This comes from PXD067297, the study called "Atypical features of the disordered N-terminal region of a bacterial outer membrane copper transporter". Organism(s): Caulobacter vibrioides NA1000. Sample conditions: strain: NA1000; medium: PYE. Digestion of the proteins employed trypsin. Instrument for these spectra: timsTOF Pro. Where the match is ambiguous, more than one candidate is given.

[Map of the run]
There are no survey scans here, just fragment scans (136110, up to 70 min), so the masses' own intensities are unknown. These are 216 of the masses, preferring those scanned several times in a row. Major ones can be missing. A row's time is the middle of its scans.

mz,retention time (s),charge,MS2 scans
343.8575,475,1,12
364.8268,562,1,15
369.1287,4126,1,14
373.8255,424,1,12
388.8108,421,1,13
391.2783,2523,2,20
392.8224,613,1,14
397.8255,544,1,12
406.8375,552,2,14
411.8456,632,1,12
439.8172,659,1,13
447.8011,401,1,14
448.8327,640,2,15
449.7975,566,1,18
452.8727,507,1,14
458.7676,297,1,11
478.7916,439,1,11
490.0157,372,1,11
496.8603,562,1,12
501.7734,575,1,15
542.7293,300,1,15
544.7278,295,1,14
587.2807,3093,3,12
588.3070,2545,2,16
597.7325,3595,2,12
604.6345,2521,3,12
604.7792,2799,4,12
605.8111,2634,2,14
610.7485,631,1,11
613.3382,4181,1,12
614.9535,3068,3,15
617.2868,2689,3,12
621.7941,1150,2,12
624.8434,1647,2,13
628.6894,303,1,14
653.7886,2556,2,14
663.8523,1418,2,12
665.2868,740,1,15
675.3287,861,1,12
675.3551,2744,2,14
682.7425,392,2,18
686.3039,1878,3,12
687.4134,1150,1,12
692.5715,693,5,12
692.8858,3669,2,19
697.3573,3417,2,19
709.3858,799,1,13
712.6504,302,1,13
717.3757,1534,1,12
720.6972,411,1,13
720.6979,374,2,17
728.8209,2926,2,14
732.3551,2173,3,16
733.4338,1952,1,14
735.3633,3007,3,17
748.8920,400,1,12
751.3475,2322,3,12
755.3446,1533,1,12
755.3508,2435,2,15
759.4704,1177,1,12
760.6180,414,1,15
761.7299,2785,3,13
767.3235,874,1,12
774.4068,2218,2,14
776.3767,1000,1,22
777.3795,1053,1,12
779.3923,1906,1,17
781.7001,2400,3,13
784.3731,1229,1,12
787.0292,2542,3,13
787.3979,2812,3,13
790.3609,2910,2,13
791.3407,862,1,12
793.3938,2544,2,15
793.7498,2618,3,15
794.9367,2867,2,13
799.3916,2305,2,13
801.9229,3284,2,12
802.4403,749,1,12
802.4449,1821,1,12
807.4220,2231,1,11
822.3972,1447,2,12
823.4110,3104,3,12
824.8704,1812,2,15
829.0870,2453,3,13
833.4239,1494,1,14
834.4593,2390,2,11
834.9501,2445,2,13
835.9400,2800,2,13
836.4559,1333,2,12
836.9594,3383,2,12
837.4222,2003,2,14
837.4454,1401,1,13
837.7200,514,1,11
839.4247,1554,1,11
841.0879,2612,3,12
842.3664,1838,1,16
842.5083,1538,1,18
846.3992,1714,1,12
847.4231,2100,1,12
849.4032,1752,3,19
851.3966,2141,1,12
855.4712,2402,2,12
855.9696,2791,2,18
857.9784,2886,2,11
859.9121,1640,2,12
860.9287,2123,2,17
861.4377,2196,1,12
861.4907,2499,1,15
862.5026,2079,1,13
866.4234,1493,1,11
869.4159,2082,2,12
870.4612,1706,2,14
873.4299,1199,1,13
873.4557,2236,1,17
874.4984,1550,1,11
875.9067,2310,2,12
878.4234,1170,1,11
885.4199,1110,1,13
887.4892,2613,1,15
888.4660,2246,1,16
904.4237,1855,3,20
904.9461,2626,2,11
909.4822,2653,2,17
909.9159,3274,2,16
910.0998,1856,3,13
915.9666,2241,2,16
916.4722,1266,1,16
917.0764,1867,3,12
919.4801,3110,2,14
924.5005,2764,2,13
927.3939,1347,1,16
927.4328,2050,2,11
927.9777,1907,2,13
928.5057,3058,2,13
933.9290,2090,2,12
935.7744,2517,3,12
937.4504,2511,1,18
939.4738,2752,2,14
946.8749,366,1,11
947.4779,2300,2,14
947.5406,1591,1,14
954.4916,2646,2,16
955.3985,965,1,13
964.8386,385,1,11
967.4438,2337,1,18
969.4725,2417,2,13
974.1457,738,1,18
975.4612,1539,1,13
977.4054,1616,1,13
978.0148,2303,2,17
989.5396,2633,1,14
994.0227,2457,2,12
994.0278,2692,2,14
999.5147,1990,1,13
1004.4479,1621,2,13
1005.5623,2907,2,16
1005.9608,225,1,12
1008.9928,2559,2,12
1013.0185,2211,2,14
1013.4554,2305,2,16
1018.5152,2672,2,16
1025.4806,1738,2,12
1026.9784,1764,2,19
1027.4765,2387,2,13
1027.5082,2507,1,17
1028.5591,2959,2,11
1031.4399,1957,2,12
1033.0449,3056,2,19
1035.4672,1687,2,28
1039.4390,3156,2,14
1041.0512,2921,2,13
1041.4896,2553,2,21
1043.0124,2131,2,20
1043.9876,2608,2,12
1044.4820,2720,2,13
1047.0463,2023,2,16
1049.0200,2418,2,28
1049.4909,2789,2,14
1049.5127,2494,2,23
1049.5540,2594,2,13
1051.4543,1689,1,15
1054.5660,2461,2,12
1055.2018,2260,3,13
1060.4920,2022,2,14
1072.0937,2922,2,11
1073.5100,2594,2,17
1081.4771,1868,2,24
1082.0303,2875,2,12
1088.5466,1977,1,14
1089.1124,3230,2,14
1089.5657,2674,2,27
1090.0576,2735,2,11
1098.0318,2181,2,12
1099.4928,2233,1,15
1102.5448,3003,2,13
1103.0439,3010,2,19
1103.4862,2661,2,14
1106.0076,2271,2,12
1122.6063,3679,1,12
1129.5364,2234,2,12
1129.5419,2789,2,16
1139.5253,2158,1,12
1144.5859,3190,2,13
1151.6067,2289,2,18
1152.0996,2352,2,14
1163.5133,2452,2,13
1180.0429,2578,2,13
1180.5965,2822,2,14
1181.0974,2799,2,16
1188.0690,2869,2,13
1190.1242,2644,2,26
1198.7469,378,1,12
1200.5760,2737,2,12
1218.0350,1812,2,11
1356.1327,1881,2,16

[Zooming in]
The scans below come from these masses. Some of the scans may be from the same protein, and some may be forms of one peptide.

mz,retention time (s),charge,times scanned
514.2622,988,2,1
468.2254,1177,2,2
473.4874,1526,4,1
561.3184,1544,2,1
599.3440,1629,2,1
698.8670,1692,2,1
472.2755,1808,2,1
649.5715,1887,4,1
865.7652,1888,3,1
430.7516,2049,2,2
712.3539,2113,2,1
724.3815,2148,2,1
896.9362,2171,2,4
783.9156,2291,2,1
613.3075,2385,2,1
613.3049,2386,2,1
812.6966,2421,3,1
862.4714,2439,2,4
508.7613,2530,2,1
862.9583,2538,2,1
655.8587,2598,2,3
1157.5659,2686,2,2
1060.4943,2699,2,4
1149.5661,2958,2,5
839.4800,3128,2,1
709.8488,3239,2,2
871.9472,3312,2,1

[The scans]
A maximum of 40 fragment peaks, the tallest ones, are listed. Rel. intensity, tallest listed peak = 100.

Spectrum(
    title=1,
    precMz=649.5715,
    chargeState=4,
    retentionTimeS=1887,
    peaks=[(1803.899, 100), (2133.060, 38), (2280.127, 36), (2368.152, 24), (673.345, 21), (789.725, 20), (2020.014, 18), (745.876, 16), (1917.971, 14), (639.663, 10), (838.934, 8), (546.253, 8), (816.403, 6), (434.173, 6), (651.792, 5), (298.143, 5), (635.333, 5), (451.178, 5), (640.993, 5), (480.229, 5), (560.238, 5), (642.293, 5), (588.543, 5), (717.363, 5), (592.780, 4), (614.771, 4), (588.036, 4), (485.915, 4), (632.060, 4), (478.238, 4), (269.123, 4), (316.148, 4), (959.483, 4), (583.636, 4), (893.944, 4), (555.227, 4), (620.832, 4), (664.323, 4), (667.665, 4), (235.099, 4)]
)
Potential peptides:
1. DLSFDTIGAANGHGALPHYRPTER: 90%
Protein: Xaa-pro aminopeptidase (CCNA_01593, A0A0H3C8H0)
Peaks accounted for:
298.143,b3-H2O
316.148,b3
451.178,SFDT internal
560.238,b5-H2O
639.663,y18^3
673.345,y19^3
717.363,y12^2
745.876,y13^2
789.725,y22^3
893.944,y17-NH3^2
1803.899,y17
2133.060,y20
2280.127,y21

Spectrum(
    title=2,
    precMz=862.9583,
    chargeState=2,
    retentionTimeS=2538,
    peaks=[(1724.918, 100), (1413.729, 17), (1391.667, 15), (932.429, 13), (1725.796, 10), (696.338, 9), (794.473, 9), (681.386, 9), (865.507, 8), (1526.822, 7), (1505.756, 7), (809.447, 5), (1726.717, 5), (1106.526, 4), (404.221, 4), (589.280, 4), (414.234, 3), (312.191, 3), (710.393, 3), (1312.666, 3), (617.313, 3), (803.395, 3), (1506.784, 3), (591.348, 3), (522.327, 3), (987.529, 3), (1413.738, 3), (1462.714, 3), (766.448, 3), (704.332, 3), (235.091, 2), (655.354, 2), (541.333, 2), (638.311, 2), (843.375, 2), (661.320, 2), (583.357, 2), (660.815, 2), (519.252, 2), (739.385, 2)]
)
Potential peptides:
1. TPLPLSQ[Deamidated]AIVNADGTAR: 99%
Protein: Xaa-pro aminopeptidase (CCNA_01593, A0A0H3C8H0)
Peaks accounted for:
312.191,b3
404.221,y4
519.252,y5
522.327,b5
591.348,b6-H2O
704.332,y7
803.395,y8
809.447,b8
987.529,y10
1413.729,y14
1526.822,y15
1724.918,p

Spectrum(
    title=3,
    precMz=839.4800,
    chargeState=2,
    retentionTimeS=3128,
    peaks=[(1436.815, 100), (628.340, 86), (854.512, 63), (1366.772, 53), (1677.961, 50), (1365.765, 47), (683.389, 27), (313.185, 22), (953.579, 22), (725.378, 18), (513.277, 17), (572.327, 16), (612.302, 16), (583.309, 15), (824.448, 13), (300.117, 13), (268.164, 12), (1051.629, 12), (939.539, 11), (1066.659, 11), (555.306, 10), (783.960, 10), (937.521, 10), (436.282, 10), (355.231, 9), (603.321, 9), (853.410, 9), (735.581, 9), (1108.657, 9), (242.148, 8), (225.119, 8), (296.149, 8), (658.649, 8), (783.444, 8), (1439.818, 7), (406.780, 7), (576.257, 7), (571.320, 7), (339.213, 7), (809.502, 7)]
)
Potential peptides:
1. IQAPSDLVLLGGPLER: 99%
Protein: UPF0301 protein CCNA_03506 (CCNA_03506, B8H5C6)
Peaks accounted for:
242.148,b2
268.164,GPL internal
300.117,PSD internal
313.185,b3
571.320,y5
612.302,b6
628.340,y6
683.389,y13^2
725.378,b7
824.448,b8
854.512,y8
937.521,b9
953.579,y9
1066.659,y10
1365.765,y13
1366.772,y13 13C
1436.815,y14

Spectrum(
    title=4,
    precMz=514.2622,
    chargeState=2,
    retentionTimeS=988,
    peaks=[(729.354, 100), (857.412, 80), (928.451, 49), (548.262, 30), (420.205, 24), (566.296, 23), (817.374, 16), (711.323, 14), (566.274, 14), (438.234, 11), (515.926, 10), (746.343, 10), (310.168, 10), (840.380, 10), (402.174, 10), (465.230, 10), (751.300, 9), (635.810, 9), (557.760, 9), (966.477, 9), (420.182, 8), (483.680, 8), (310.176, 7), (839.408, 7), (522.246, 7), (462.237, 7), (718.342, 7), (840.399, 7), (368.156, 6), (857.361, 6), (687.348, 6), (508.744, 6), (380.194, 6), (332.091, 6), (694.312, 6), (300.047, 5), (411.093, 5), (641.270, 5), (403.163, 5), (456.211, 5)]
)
Potential peptides:
1. VAQYQGAYK: 99%
Protein: Pyruvate dehydrogenase E1 component subunit beta (CCNA_01800, A0A0H3C950)
Peaks accounted for:
310.176,y2
438.234,y4
456.211,y8-NH3^2
462.237,b4
566.296,y5
718.342,b7
729.354,y6
840.380,y7-NH3
857.412,y7
928.451,y8

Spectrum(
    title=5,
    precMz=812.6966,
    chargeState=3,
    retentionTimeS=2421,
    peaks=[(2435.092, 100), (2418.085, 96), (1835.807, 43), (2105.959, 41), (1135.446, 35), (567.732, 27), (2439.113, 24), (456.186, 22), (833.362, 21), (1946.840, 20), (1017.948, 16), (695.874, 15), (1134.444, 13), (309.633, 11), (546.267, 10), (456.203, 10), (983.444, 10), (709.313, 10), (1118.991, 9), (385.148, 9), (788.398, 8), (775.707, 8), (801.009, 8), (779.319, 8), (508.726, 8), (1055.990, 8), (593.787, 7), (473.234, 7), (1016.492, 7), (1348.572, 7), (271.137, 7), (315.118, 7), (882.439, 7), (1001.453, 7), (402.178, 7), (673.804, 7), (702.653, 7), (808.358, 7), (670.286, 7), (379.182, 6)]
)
Potential peptides:
1. QAMAAQGLDGFLVPHEDEHQNE: 90%
Protein: Xaa-pro aminopeptidase (CCNA_01593, A0A0H3C8H0)
Peaks accounted for:
385.148,b4-NH3
402.178,b4
456.186,b5-NH3
567.732,y9^2
673.804,y11^2
702.653,y19^3
833.362,y14^2
1017.948,y18^2
1118.991,y20^2
1134.444,y9
1835.807,y16
1946.840,y17-NH3
2105.959,y19

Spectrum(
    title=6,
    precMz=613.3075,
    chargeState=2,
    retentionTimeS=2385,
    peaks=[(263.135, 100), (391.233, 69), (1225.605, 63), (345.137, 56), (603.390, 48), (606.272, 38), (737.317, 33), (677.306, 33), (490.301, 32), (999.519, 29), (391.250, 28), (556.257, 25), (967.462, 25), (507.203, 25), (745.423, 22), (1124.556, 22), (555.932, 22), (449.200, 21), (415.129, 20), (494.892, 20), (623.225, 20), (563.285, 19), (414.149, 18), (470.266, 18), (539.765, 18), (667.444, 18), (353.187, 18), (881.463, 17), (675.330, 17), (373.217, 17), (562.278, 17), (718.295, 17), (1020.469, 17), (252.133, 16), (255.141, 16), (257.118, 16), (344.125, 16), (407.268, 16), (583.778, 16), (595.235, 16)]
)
Potential peptides:
1. TGADDYLVKPF: 99%
Protein: Two-component response regulator protein (CCNA_01351, A0A0H3C6A7)
Peaks accounted for:
263.135,y2
345.137,b4
373.217,y3-H2O
391.233,y3
490.301,y4
507.203,DDYL internal
595.235,a6
603.390,y5
623.225,b6
718.295,b7-H2O
881.463,y7
1124.556,y10
1225.605,p

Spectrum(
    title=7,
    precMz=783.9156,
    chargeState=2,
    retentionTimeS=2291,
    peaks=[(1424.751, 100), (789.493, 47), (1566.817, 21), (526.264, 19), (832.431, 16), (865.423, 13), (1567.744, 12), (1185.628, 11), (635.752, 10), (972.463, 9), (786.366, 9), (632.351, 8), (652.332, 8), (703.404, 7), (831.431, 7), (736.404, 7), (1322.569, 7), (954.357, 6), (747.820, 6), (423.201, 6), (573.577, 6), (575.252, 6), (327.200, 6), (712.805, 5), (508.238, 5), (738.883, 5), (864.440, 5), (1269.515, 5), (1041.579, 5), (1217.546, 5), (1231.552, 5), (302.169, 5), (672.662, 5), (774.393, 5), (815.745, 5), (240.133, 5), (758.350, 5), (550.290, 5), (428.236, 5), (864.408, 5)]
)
Potential peptides:
1. AAPAASGPLPTPVFDR: 40%
2. anything else: 60%
Protein: Aminopeptidase N (CCNA_03680, A0A0H3CCT8), if the peptide is right
Peaks accounted for:
240.133,b3
526.264,b7
736.404,b9
831.431,y7
1041.579,y9
1185.628,y11
1424.751,y14

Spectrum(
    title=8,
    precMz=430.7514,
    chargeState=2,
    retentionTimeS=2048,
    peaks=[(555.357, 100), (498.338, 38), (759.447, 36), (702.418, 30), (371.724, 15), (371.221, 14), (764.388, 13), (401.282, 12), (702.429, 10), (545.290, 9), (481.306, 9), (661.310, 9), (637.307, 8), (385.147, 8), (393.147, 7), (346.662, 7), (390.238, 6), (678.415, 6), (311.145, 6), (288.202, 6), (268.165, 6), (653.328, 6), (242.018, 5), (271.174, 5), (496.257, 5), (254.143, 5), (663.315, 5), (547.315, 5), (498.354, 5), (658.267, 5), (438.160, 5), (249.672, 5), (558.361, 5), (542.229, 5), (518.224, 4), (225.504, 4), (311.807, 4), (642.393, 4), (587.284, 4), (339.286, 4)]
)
Potential peptides:
1. TGFGPILR: 99%
Protein: Aminopeptidase N (CCNA_03680, A0A0H3CCT8)
Peaks accounted for:
249.672,y4^2
268.165,GPI internal
271.174,y2-NH3
288.202,y2
401.282,y3
481.306,y4-NH3
498.338,y4
555.357,y5
702.429,y6
759.447,y7

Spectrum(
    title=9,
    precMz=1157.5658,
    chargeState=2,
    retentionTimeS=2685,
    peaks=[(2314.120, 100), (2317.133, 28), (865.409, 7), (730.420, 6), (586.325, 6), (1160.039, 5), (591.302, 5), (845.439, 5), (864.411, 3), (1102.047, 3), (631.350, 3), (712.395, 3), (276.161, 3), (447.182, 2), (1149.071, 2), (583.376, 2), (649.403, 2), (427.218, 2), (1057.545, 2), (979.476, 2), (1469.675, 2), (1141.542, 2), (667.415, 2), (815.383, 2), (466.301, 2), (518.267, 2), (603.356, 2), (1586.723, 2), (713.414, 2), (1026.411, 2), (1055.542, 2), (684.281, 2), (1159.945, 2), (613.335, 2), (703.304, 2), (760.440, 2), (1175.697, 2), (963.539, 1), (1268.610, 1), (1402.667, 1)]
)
Potential peptides:
1. M[Oxidation]GSLLLVDSGGQYLDGTTDVTR: 90%
Protein: Xaa-pro aminopeptidase (CCNA_01593, A0A0H3C8H0)
Peaks accounted for:
276.161,y2
518.267,b5
591.302,y5
603.356,a6
613.335,b6-H2O
631.350,b6
712.395,b7-H2O
730.420,b7
845.439,b8
864.411,y8
1055.542,y20^2
1149.071,p-NH3^2
1268.610,y11
1469.675,y14
2314.120,p

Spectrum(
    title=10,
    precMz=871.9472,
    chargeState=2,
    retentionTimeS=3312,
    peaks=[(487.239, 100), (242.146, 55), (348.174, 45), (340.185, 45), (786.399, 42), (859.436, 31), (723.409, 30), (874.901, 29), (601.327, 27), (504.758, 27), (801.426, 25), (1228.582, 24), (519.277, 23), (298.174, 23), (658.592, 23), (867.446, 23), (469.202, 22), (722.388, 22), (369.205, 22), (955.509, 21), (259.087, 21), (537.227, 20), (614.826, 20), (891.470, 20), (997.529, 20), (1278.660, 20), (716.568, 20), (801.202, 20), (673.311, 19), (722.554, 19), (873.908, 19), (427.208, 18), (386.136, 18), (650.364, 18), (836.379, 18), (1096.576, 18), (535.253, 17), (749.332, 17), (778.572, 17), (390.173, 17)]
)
Potential peptides:
1. VTTDLPAWLGNQVSLE: 50%
2. anything else: 50%
Protein: Xaa-pro aminopeptidase (CCNA_01593, A0A0H3C8H0), if the peptide is right
Peaks accounted for:
348.174,y3
859.436,y8
997.529,b9
1278.660,b12-H2O

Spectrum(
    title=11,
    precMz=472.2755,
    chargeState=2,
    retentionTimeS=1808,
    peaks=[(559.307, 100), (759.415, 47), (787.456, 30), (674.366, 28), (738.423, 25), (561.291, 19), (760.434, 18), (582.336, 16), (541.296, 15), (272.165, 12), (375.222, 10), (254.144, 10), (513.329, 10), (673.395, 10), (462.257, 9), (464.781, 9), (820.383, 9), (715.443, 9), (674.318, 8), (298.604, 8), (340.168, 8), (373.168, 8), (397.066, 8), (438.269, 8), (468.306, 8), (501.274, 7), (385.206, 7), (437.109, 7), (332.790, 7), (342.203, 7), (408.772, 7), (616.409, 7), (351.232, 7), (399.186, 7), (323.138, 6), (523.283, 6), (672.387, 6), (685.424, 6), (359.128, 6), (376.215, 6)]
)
Potential peptides:
1. ALSLPSVEK: 99%
Protein: Pyruvate dehydrogenase E1 component subunit beta (CCNA_01800, A0A0H3C950)
Peaks accounted for:
272.165,b3
375.222,y3
385.206,SLPS internal
462.257,y4
541.296,y5-H2O
559.307,y5
672.387,y6
759.415,y7

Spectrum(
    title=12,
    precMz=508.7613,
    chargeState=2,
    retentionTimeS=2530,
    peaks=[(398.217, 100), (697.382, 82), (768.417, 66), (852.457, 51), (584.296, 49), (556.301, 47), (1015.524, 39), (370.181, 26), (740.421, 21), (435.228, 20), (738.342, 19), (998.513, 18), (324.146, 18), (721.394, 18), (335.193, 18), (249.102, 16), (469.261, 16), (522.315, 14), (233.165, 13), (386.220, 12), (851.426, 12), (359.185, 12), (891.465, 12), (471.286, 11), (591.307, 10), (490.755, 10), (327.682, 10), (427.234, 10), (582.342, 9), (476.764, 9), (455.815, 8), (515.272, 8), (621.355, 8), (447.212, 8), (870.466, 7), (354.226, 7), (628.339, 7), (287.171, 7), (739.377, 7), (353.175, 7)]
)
Potential peptides:
1. FLHWLATE: 98%
Protein: Xaa-pro aminopeptidase (CCNA_01593, A0A0H3C8H0)
Peaks accounted for:
233.165,a2
324.146,HW internal
398.217,b3
556.301,a4
584.296,b4
697.382,b5
740.421,a6
768.417,b6

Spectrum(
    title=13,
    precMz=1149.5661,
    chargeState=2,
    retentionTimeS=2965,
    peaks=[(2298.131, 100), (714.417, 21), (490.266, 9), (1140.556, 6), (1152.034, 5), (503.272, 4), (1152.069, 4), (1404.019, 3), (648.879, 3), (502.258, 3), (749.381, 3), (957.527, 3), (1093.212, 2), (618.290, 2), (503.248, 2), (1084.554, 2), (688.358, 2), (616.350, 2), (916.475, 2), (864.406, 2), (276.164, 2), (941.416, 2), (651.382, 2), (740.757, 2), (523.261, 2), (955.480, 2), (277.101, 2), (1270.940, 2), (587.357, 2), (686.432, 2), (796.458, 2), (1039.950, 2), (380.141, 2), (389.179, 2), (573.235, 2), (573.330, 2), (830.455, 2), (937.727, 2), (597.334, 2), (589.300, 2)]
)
Against scan 9, this peptide measures about 16.00 Da lighter. The peaks in common include that scan's y2 and y8. Shifted by that mass: scan 9's b7 to 714.417.
Potential peptides:
1. MGSLLLVDSGGQYLDGTTDVTR: 90%
Protein: Xaa-pro aminopeptidase (CCNA_01593, A0A0H3C8H0)
Peaks accounted for:
276.164,y2
389.179,b4
490.266,y4
597.334,b6-H2O
714.417,b7
749.381,y7
864.406,y8
916.475,b9
955.480,y18^2
1140.556,y10
2298.131,p

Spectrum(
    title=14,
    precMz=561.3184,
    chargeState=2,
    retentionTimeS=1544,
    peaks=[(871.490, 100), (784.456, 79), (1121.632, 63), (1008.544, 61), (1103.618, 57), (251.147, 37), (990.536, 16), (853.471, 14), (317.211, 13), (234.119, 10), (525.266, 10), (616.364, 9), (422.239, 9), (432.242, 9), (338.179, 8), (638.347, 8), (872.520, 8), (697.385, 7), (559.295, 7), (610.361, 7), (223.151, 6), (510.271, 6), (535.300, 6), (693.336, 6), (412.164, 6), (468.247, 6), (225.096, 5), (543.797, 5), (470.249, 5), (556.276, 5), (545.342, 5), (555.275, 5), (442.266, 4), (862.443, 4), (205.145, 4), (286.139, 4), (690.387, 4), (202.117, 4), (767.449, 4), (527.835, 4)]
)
Potential peptides:
1. LHSPAALDGLK: 99%
Protein: Xaa-pro aminopeptidase (CCNA_01593, A0A0H3C8H0)
Peaks accounted for:
223.151,a2
225.096,HS internal
251.147,b2
286.139,LDG internal
338.179,b3
432.242,y4
468.247,PAALD internal
525.266,PAALDG internal
559.295,b6-H2O
616.364,y6
690.387,b7
784.456,y8
853.471,y9-H2O
862.443,b9
871.490,y9
990.536,y10-H2O
1008.544,y10
1121.632,p

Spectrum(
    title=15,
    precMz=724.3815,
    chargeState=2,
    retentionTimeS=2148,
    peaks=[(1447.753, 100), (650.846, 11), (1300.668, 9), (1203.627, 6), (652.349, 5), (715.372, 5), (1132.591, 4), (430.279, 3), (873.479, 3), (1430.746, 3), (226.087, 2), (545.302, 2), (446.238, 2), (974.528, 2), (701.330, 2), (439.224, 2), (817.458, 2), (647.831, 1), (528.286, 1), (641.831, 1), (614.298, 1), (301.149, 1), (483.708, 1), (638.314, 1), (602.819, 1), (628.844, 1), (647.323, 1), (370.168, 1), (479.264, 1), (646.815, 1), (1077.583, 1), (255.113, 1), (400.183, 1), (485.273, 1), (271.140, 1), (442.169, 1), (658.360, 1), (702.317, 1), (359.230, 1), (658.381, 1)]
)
Potential peptides:
1. FPAGTTGSAIDALAR: 99%
Protein: Xaa-pro aminopeptidase (CCNA_01593, A0A0H3C8H0)
Peaks accounted for:
430.279,y4
528.286,y5-NH3
545.302,y5
614.298,b7-H2O
641.831,y14-H2O^2
650.846,y14^2
658.381,y6
701.330,b8-H2O
715.372,p-H2O^2
873.479,y9
974.528,y10
1132.591,y12
1203.627,y13
1300.668,y14
1447.753,p

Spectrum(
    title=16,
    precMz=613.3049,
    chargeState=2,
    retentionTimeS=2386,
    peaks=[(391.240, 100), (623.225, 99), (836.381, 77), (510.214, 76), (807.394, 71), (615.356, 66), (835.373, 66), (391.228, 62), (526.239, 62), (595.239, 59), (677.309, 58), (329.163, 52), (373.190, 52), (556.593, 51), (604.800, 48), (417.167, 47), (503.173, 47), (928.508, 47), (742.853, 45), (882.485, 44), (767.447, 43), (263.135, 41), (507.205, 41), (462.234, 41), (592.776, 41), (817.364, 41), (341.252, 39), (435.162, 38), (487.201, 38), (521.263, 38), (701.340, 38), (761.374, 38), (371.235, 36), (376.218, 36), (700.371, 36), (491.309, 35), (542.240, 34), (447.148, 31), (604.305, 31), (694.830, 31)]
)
Potential peptides: unassigned

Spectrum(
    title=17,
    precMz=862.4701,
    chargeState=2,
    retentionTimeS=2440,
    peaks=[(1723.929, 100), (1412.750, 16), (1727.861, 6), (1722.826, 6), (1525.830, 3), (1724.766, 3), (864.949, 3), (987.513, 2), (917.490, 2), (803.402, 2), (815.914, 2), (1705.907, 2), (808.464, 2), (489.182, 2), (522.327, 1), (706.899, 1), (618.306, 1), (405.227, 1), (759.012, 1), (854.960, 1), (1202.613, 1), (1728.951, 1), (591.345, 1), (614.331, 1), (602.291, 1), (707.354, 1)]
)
Against scan 2, this peptide measures about 0.98 Da lighter. The peaks in common include scan 2's b5, y8 and y10. Moved by the same mass: that scan's b8 to 808.464, y14 to 1412.750, y15 to 1525.830.
Potential peptides:
1. TPLPLSQAIVNADGTAR: 90%
Protein: Xaa-pro aminopeptidase (CCNA_01593, A0A0H3C8H0)
Peaks accounted for:
522.327,b5
591.345,b6-H2O
803.402,y8
808.464,b8
987.513,y10
1202.613,y12
1412.750,y14
1525.830,y15
1723.929,p

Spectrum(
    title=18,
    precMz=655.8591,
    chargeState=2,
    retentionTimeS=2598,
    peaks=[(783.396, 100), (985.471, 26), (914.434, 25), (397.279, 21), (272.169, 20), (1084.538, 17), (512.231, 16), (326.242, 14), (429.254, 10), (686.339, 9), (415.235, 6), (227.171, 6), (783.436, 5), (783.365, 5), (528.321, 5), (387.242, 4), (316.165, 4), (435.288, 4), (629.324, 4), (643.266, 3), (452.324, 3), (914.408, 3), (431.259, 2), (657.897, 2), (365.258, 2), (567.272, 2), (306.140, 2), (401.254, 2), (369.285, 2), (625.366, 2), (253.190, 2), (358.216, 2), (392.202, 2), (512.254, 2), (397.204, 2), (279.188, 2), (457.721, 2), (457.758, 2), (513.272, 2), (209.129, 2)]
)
Potential peptides:
1. LLVAMPGIEDPR: 99%
Protein: UPF0301 protein CCNA_03506 (CCNA_03506, B8H5C6)
Peaks accounted for:
227.171,b2
272.169,y2
326.242,b3
369.285,a4
392.202,y7^2
397.204,PGIE internal
397.279,b4
415.235,LVAM internal
457.721,y8^2
512.231,PGIED internal
528.321,b5
625.366,b6
629.324,y5
686.339,y6
783.396,y7
914.434,y8
985.471,y9
1084.538,y10

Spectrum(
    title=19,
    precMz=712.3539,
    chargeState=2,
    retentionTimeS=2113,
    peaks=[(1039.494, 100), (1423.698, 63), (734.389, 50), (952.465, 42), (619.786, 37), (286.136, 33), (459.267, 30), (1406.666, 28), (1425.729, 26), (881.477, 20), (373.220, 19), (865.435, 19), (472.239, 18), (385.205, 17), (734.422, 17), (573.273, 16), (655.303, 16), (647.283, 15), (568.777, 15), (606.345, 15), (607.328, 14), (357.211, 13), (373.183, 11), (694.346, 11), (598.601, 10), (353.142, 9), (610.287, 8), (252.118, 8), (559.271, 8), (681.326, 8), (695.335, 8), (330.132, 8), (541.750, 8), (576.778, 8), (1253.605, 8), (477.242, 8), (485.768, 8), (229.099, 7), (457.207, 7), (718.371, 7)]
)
Potential peptides:
1. LGDVSSMQFNGLR: 99%
Protein: Aminopeptidase N (CCNA_03680, A0A0H3CCT8)
Peaks accounted for:
286.136,b3
357.211,a4
385.205,b4
459.267,y4
472.239,b5
559.271,b6
606.345,y5
734.389,y6
865.435,y7
952.465,y8
1039.494,y9
1253.605,y11
1423.698,p

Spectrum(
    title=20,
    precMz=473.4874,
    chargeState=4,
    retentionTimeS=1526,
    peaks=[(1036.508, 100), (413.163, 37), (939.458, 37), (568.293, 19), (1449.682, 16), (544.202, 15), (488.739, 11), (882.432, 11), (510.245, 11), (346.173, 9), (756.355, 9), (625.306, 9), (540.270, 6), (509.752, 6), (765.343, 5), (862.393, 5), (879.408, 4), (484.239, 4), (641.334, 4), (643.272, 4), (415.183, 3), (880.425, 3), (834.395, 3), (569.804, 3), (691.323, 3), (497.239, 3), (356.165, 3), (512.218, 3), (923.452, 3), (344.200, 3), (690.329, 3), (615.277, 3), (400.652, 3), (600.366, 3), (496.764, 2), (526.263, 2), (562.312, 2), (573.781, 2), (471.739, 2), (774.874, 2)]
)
Potential peptides:
1. IVMPAEDVPGGERPMHR: 99%
Protein: Xaa-pro aminopeptidase (CCNA_01593, A0A0H3C8H0)
Peaks accounted for:
344.200,b3
346.173,y9^3
413.163,PAED internal
415.183,AEDV internal
484.239,y13^3
509.752,y9-H2O^2
510.245,y9-NH3^2
540.270,y4
568.293,y10^2
641.334,b6
690.329,y12^2
756.355,b7
880.425,y16-H2O^2
882.432,y7
939.458,y8
1036.508,y9

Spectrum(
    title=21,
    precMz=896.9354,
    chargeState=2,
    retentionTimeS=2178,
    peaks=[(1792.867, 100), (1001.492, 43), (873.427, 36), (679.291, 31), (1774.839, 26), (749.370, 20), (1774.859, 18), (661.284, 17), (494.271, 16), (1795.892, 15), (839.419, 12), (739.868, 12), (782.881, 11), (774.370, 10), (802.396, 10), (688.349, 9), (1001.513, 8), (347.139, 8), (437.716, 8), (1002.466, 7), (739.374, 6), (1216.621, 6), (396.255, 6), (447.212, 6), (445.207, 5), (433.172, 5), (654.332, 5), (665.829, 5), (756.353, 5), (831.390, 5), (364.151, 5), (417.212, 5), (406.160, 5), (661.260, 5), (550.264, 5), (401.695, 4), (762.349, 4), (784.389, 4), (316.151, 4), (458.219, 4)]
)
Potential peptides:
1. DLSFDTIGAANGHGALPH: 99%
Protein: Xaa-pro aminopeptidase (CCNA_01593, A0A0H3C8H0)
Peaks accounted for:
316.151,b3
364.151,FDT internal
445.207,b4-H2O
494.271,y5
661.284,b6-H2O
665.829,y14^2
679.291,b6
688.349,y7
739.374,y15^2
762.349,b16-NH3^2
774.370,b7-H2O
782.881,y16^2
802.396,y8
831.390,b8-H2O
839.419,y17^2
873.427,y9
1001.492,y11
1792.867,p

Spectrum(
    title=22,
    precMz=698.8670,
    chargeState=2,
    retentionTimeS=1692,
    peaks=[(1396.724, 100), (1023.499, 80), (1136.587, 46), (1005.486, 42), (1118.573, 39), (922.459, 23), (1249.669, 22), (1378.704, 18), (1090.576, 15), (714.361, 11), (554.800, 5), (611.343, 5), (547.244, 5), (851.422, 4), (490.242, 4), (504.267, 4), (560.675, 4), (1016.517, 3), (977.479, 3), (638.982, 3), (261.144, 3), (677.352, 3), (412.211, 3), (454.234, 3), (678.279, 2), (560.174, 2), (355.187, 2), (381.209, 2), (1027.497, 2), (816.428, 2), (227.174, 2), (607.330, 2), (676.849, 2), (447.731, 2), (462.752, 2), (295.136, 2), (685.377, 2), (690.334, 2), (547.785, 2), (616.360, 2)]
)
Potential peptides:
1. TIRPMDHATILE: 99%
Protein: Pyruvate dehydrogenase E1 component subunit beta (CCNA_01800, A0A0H3C950)
Peaks accounted for:
227.174,IL internal
261.144,y2
714.361,b6
851.422,b7
922.459,b8
1005.486,b9-H2O
1023.499,b9
1118.573,b10-H2O
1136.587,b10
1249.669,b11
1396.724,p

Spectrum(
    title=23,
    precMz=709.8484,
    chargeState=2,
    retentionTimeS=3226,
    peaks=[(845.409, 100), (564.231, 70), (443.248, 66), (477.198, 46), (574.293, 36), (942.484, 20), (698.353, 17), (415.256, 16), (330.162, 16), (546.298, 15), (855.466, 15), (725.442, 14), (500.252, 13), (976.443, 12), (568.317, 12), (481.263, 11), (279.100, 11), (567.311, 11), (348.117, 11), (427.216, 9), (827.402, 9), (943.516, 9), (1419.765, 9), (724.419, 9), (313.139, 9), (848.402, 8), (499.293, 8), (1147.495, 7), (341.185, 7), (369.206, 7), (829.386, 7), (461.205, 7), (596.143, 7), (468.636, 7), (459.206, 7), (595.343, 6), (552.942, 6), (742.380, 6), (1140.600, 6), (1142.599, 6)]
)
Potential peptides:
1. TDILMPALSPTME: 99%
Protein: Pyruvate dehydrogenase E1 component subunit beta (CCNA_01800, A0A0H3C950)
Peaks accounted for:
279.100,y2
330.162,b3
415.256,a4
443.248,b4
477.198,y4
564.231,y5
567.311,PALSPT internal
574.293,b5
742.380,b7
827.402,y8-H2O
845.409,y8
855.466,b8
942.484,b9
976.443,y9
1140.600,b11

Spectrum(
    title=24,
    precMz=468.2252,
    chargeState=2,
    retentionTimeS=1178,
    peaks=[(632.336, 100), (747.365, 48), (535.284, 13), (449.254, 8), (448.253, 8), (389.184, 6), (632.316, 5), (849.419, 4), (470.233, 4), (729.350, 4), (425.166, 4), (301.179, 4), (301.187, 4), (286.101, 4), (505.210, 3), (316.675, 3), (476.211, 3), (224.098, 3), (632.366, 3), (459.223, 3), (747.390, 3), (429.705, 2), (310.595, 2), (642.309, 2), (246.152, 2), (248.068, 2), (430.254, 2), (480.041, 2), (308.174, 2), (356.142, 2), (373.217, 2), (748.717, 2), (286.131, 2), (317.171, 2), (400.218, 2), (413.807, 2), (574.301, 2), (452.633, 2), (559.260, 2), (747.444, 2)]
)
Potential peptides:
1. STDPSFGPK: 99%
Protein: Xaa-pro aminopeptidase (CCNA_01593, A0A0H3C8H0)
Peaks accounted for:
286.101,b3-H2O
301.187,y3
316.675,y6^2
448.253,y4
459.223,p-H2O^2
535.284,y5
632.336,y6
729.350,y7-H2O
747.365,y7

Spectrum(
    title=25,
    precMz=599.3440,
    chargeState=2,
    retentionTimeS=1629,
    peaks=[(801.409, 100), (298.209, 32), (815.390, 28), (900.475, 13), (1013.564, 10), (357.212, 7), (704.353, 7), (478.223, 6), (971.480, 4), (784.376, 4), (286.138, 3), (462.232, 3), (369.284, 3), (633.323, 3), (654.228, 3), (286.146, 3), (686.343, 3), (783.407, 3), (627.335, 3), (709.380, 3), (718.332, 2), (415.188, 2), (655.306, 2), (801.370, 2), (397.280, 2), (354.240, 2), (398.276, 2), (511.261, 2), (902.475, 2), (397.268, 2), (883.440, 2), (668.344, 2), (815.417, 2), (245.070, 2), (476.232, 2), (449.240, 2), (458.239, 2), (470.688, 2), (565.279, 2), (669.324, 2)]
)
Potential peptides:
1. AILVPAGSENVK: 90%
Protein: Pyruvate dehydrogenase E1 component subunit beta (CCNA_01800, A0A0H3C950)
Peaks accounted for:
298.209,b3
369.284,a4
397.280,b4
633.323,y6
686.343,y7-H2O
704.353,y7
783.407,y8-H2O
784.376,y8-NH3
801.409,y8
883.440,y9-NH3
900.475,y9
1013.564,y10

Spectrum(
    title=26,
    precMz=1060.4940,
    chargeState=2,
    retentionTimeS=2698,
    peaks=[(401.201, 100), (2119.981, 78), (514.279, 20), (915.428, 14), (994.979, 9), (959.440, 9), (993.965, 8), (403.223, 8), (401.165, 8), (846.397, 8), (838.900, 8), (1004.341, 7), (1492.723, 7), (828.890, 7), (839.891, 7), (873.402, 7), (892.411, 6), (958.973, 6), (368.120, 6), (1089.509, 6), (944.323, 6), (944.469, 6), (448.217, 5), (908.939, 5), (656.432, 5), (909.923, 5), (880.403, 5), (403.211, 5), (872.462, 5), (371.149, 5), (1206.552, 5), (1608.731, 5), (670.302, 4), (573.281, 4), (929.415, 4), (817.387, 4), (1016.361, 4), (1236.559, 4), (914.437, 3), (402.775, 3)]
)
Potential peptides:
1. GFVLHTDDFSSPDSTLPVAD: 90%
Protein: UPF0301 protein CCNA_03506 (CCNA_03506, B8H5C6)
Peaks accounted for:
401.165,PDST internal
401.201,y4
514.279,y5
817.387,y8
914.437,y9
993.965,b19^2

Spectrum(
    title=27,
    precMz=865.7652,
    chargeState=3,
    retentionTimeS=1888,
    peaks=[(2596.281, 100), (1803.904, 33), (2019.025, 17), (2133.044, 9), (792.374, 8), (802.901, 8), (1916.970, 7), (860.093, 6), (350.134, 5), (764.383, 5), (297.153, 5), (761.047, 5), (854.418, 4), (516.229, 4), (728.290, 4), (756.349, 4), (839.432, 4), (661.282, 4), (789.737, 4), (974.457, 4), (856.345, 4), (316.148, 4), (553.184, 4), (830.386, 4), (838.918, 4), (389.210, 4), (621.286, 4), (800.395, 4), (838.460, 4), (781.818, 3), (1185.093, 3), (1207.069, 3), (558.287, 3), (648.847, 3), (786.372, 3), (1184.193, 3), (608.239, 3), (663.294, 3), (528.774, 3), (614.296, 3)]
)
The same neutral mass as scan 1, in a different charge state and at about the same time. Shared peaks include scan 1's b3, y17 and y20.
Potential peptides:
1. DLSFDTIGAANGHGALPHYRPTER: 90%
Protein: Xaa-pro aminopeptidase (CCNA_01593, A0A0H3C8H0)
Peaks accounted for:
316.148,b3
350.134,SFD internal
648.847,y11^2
661.282,b6-H2O
764.383,a7
792.374,b7
802.901,y14^2
860.093,p-NH3^3
1803.904,y17
1916.970,y18
2133.044,y20

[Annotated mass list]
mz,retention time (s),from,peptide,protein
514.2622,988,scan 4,VAQYQGAYK,Pyruvate dehydrogenase E1 component subunit beta (A0A0H3C950)
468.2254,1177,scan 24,STDPSFGPK,Xaa-pro aminopeptidase (A0A0H3C8H0)
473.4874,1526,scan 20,IVMPAEDVPGGERPMHR,Xaa-pro aminopeptidase (A0A0H3C8H0)
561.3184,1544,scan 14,LHSPAALDGLK,Xaa-pro aminopeptidase (A0A0H3C8H0)
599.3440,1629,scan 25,AILVPAGSENVK,Pyruvate dehydrogenase E1 component subunit beta (A0A0H3C950)
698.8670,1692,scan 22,TIRPMDHATILE,Pyruvate dehydrogenase E1 component subunit beta (A0A0H3C950)
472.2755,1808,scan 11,ALSLPSVEK,Pyruvate dehydrogenase E1 component subunit beta (A0A0H3C950)
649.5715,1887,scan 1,DLSFDTIGAANGHGALPHYRPTER,Xaa-pro aminopeptidase (A0A0H3C8H0)
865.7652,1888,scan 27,DLSFDTIGAANGHGALPHYRPTER,Xaa-pro aminopeptidase (A0A0H3C8H0)
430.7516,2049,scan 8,TGFGPILR,Aminopeptidase N (A0A0H3CCT8)
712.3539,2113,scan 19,LGDVSSMQFNGLR,Aminopeptidase N (A0A0H3CCT8)
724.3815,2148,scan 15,FPAGTTGSAIDALAR,Xaa-pro aminopeptidase (A0A0H3C8H0)
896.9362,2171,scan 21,DLSFDTIGAANGHGALPH,Xaa-pro aminopeptidase (A0A0H3C8H0)
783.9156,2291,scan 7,AAPAASGPLPTPVFDR (only a guess),"Aminopeptidase N (A0A0H3CCT8), if the peptide is right"
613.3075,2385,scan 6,TGADDYLVKPF,Two-component response regulator protein (A0A0H3C6A7)
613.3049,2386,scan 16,unlabelled,-
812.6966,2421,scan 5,QAMAAQGLDGFLVPHEDEHQNE,Xaa-pro aminopeptidase (A0A0H3C8H0)
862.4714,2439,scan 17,TPLPLSQAIVNADGTAR,Xaa-pro aminopeptidase (A0A0H3C8H0)
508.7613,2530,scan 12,FLHWLATE,Xaa-pro aminopeptidase (A0A0H3C8H0)
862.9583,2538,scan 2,TPLPLSQ[Deamidated]AIVNADGTAR,Xaa-pro aminopeptidase (A0A0H3C8H0)
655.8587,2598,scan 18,LLVAMPGIEDPR,CCNA_03506
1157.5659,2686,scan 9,M[Oxidation]GSLLLVDSGGQYLDGTTDVTR,Xaa-pro aminopeptidase (A0A0H3C8H0)
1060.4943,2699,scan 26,GFVLHTDDFSSPDSTLPVAD,CCNA_03506
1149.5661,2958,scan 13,MGSLLLVDSGGQYLDGTTDVTR,Xaa-pro aminopeptidase (A0A0H3C8H0)
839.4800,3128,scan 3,IQAPSDLVLLGGPLER,CCNA_03506
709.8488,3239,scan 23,TDILMPALSPTME,Pyruvate dehydrogenase E1 component subunit beta (A0A0H3C950)
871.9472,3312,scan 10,VTTDLPAWLGNQVSLE (only a guess),"Xaa-pro aminopeptidase (A0A0H3C8H0), if the peptide is right"

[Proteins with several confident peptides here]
- Scans 1, 2, 5, 9, 12, 13, 14, 15, 17, 20, 21, 24 and 27: 10 peptides of Xaa-pro aminopeptidase (CCNA_01593, A0A0H3C8H0). These scans cover residues 8-16, 23-44, 123-133, 220-236, 334-341, 368-391, 398-419, 449-463 and 530-546 of its 603 residues. Scan 10 may belong here too.
- Scans 3, 18 and 26: 3 peptides of UPF0301 protein CCNA_03506 (CCNA_03506, B8H5C6). These scans cover residues 17-28, 71-86 and 89-108 of its 195 residues.
- Scans 4, 11, 22, 23 and 25: 5 peptides of Pyruvate dehydrogenase E1 component subunit beta (CCNA_01800, A0A0H3C950). These scans cover residues 2-14, 57-68, 155-163, 362-373 and 431-439 of its 450 residues.
- Scans 8 and 19: 2 peptides of Aminopeptidase N (CCNA_03680, A0A0H3CCT8). These scans cover residues 84-91 and 769-781 of its 1195 residues. Scan 7 may belong here too.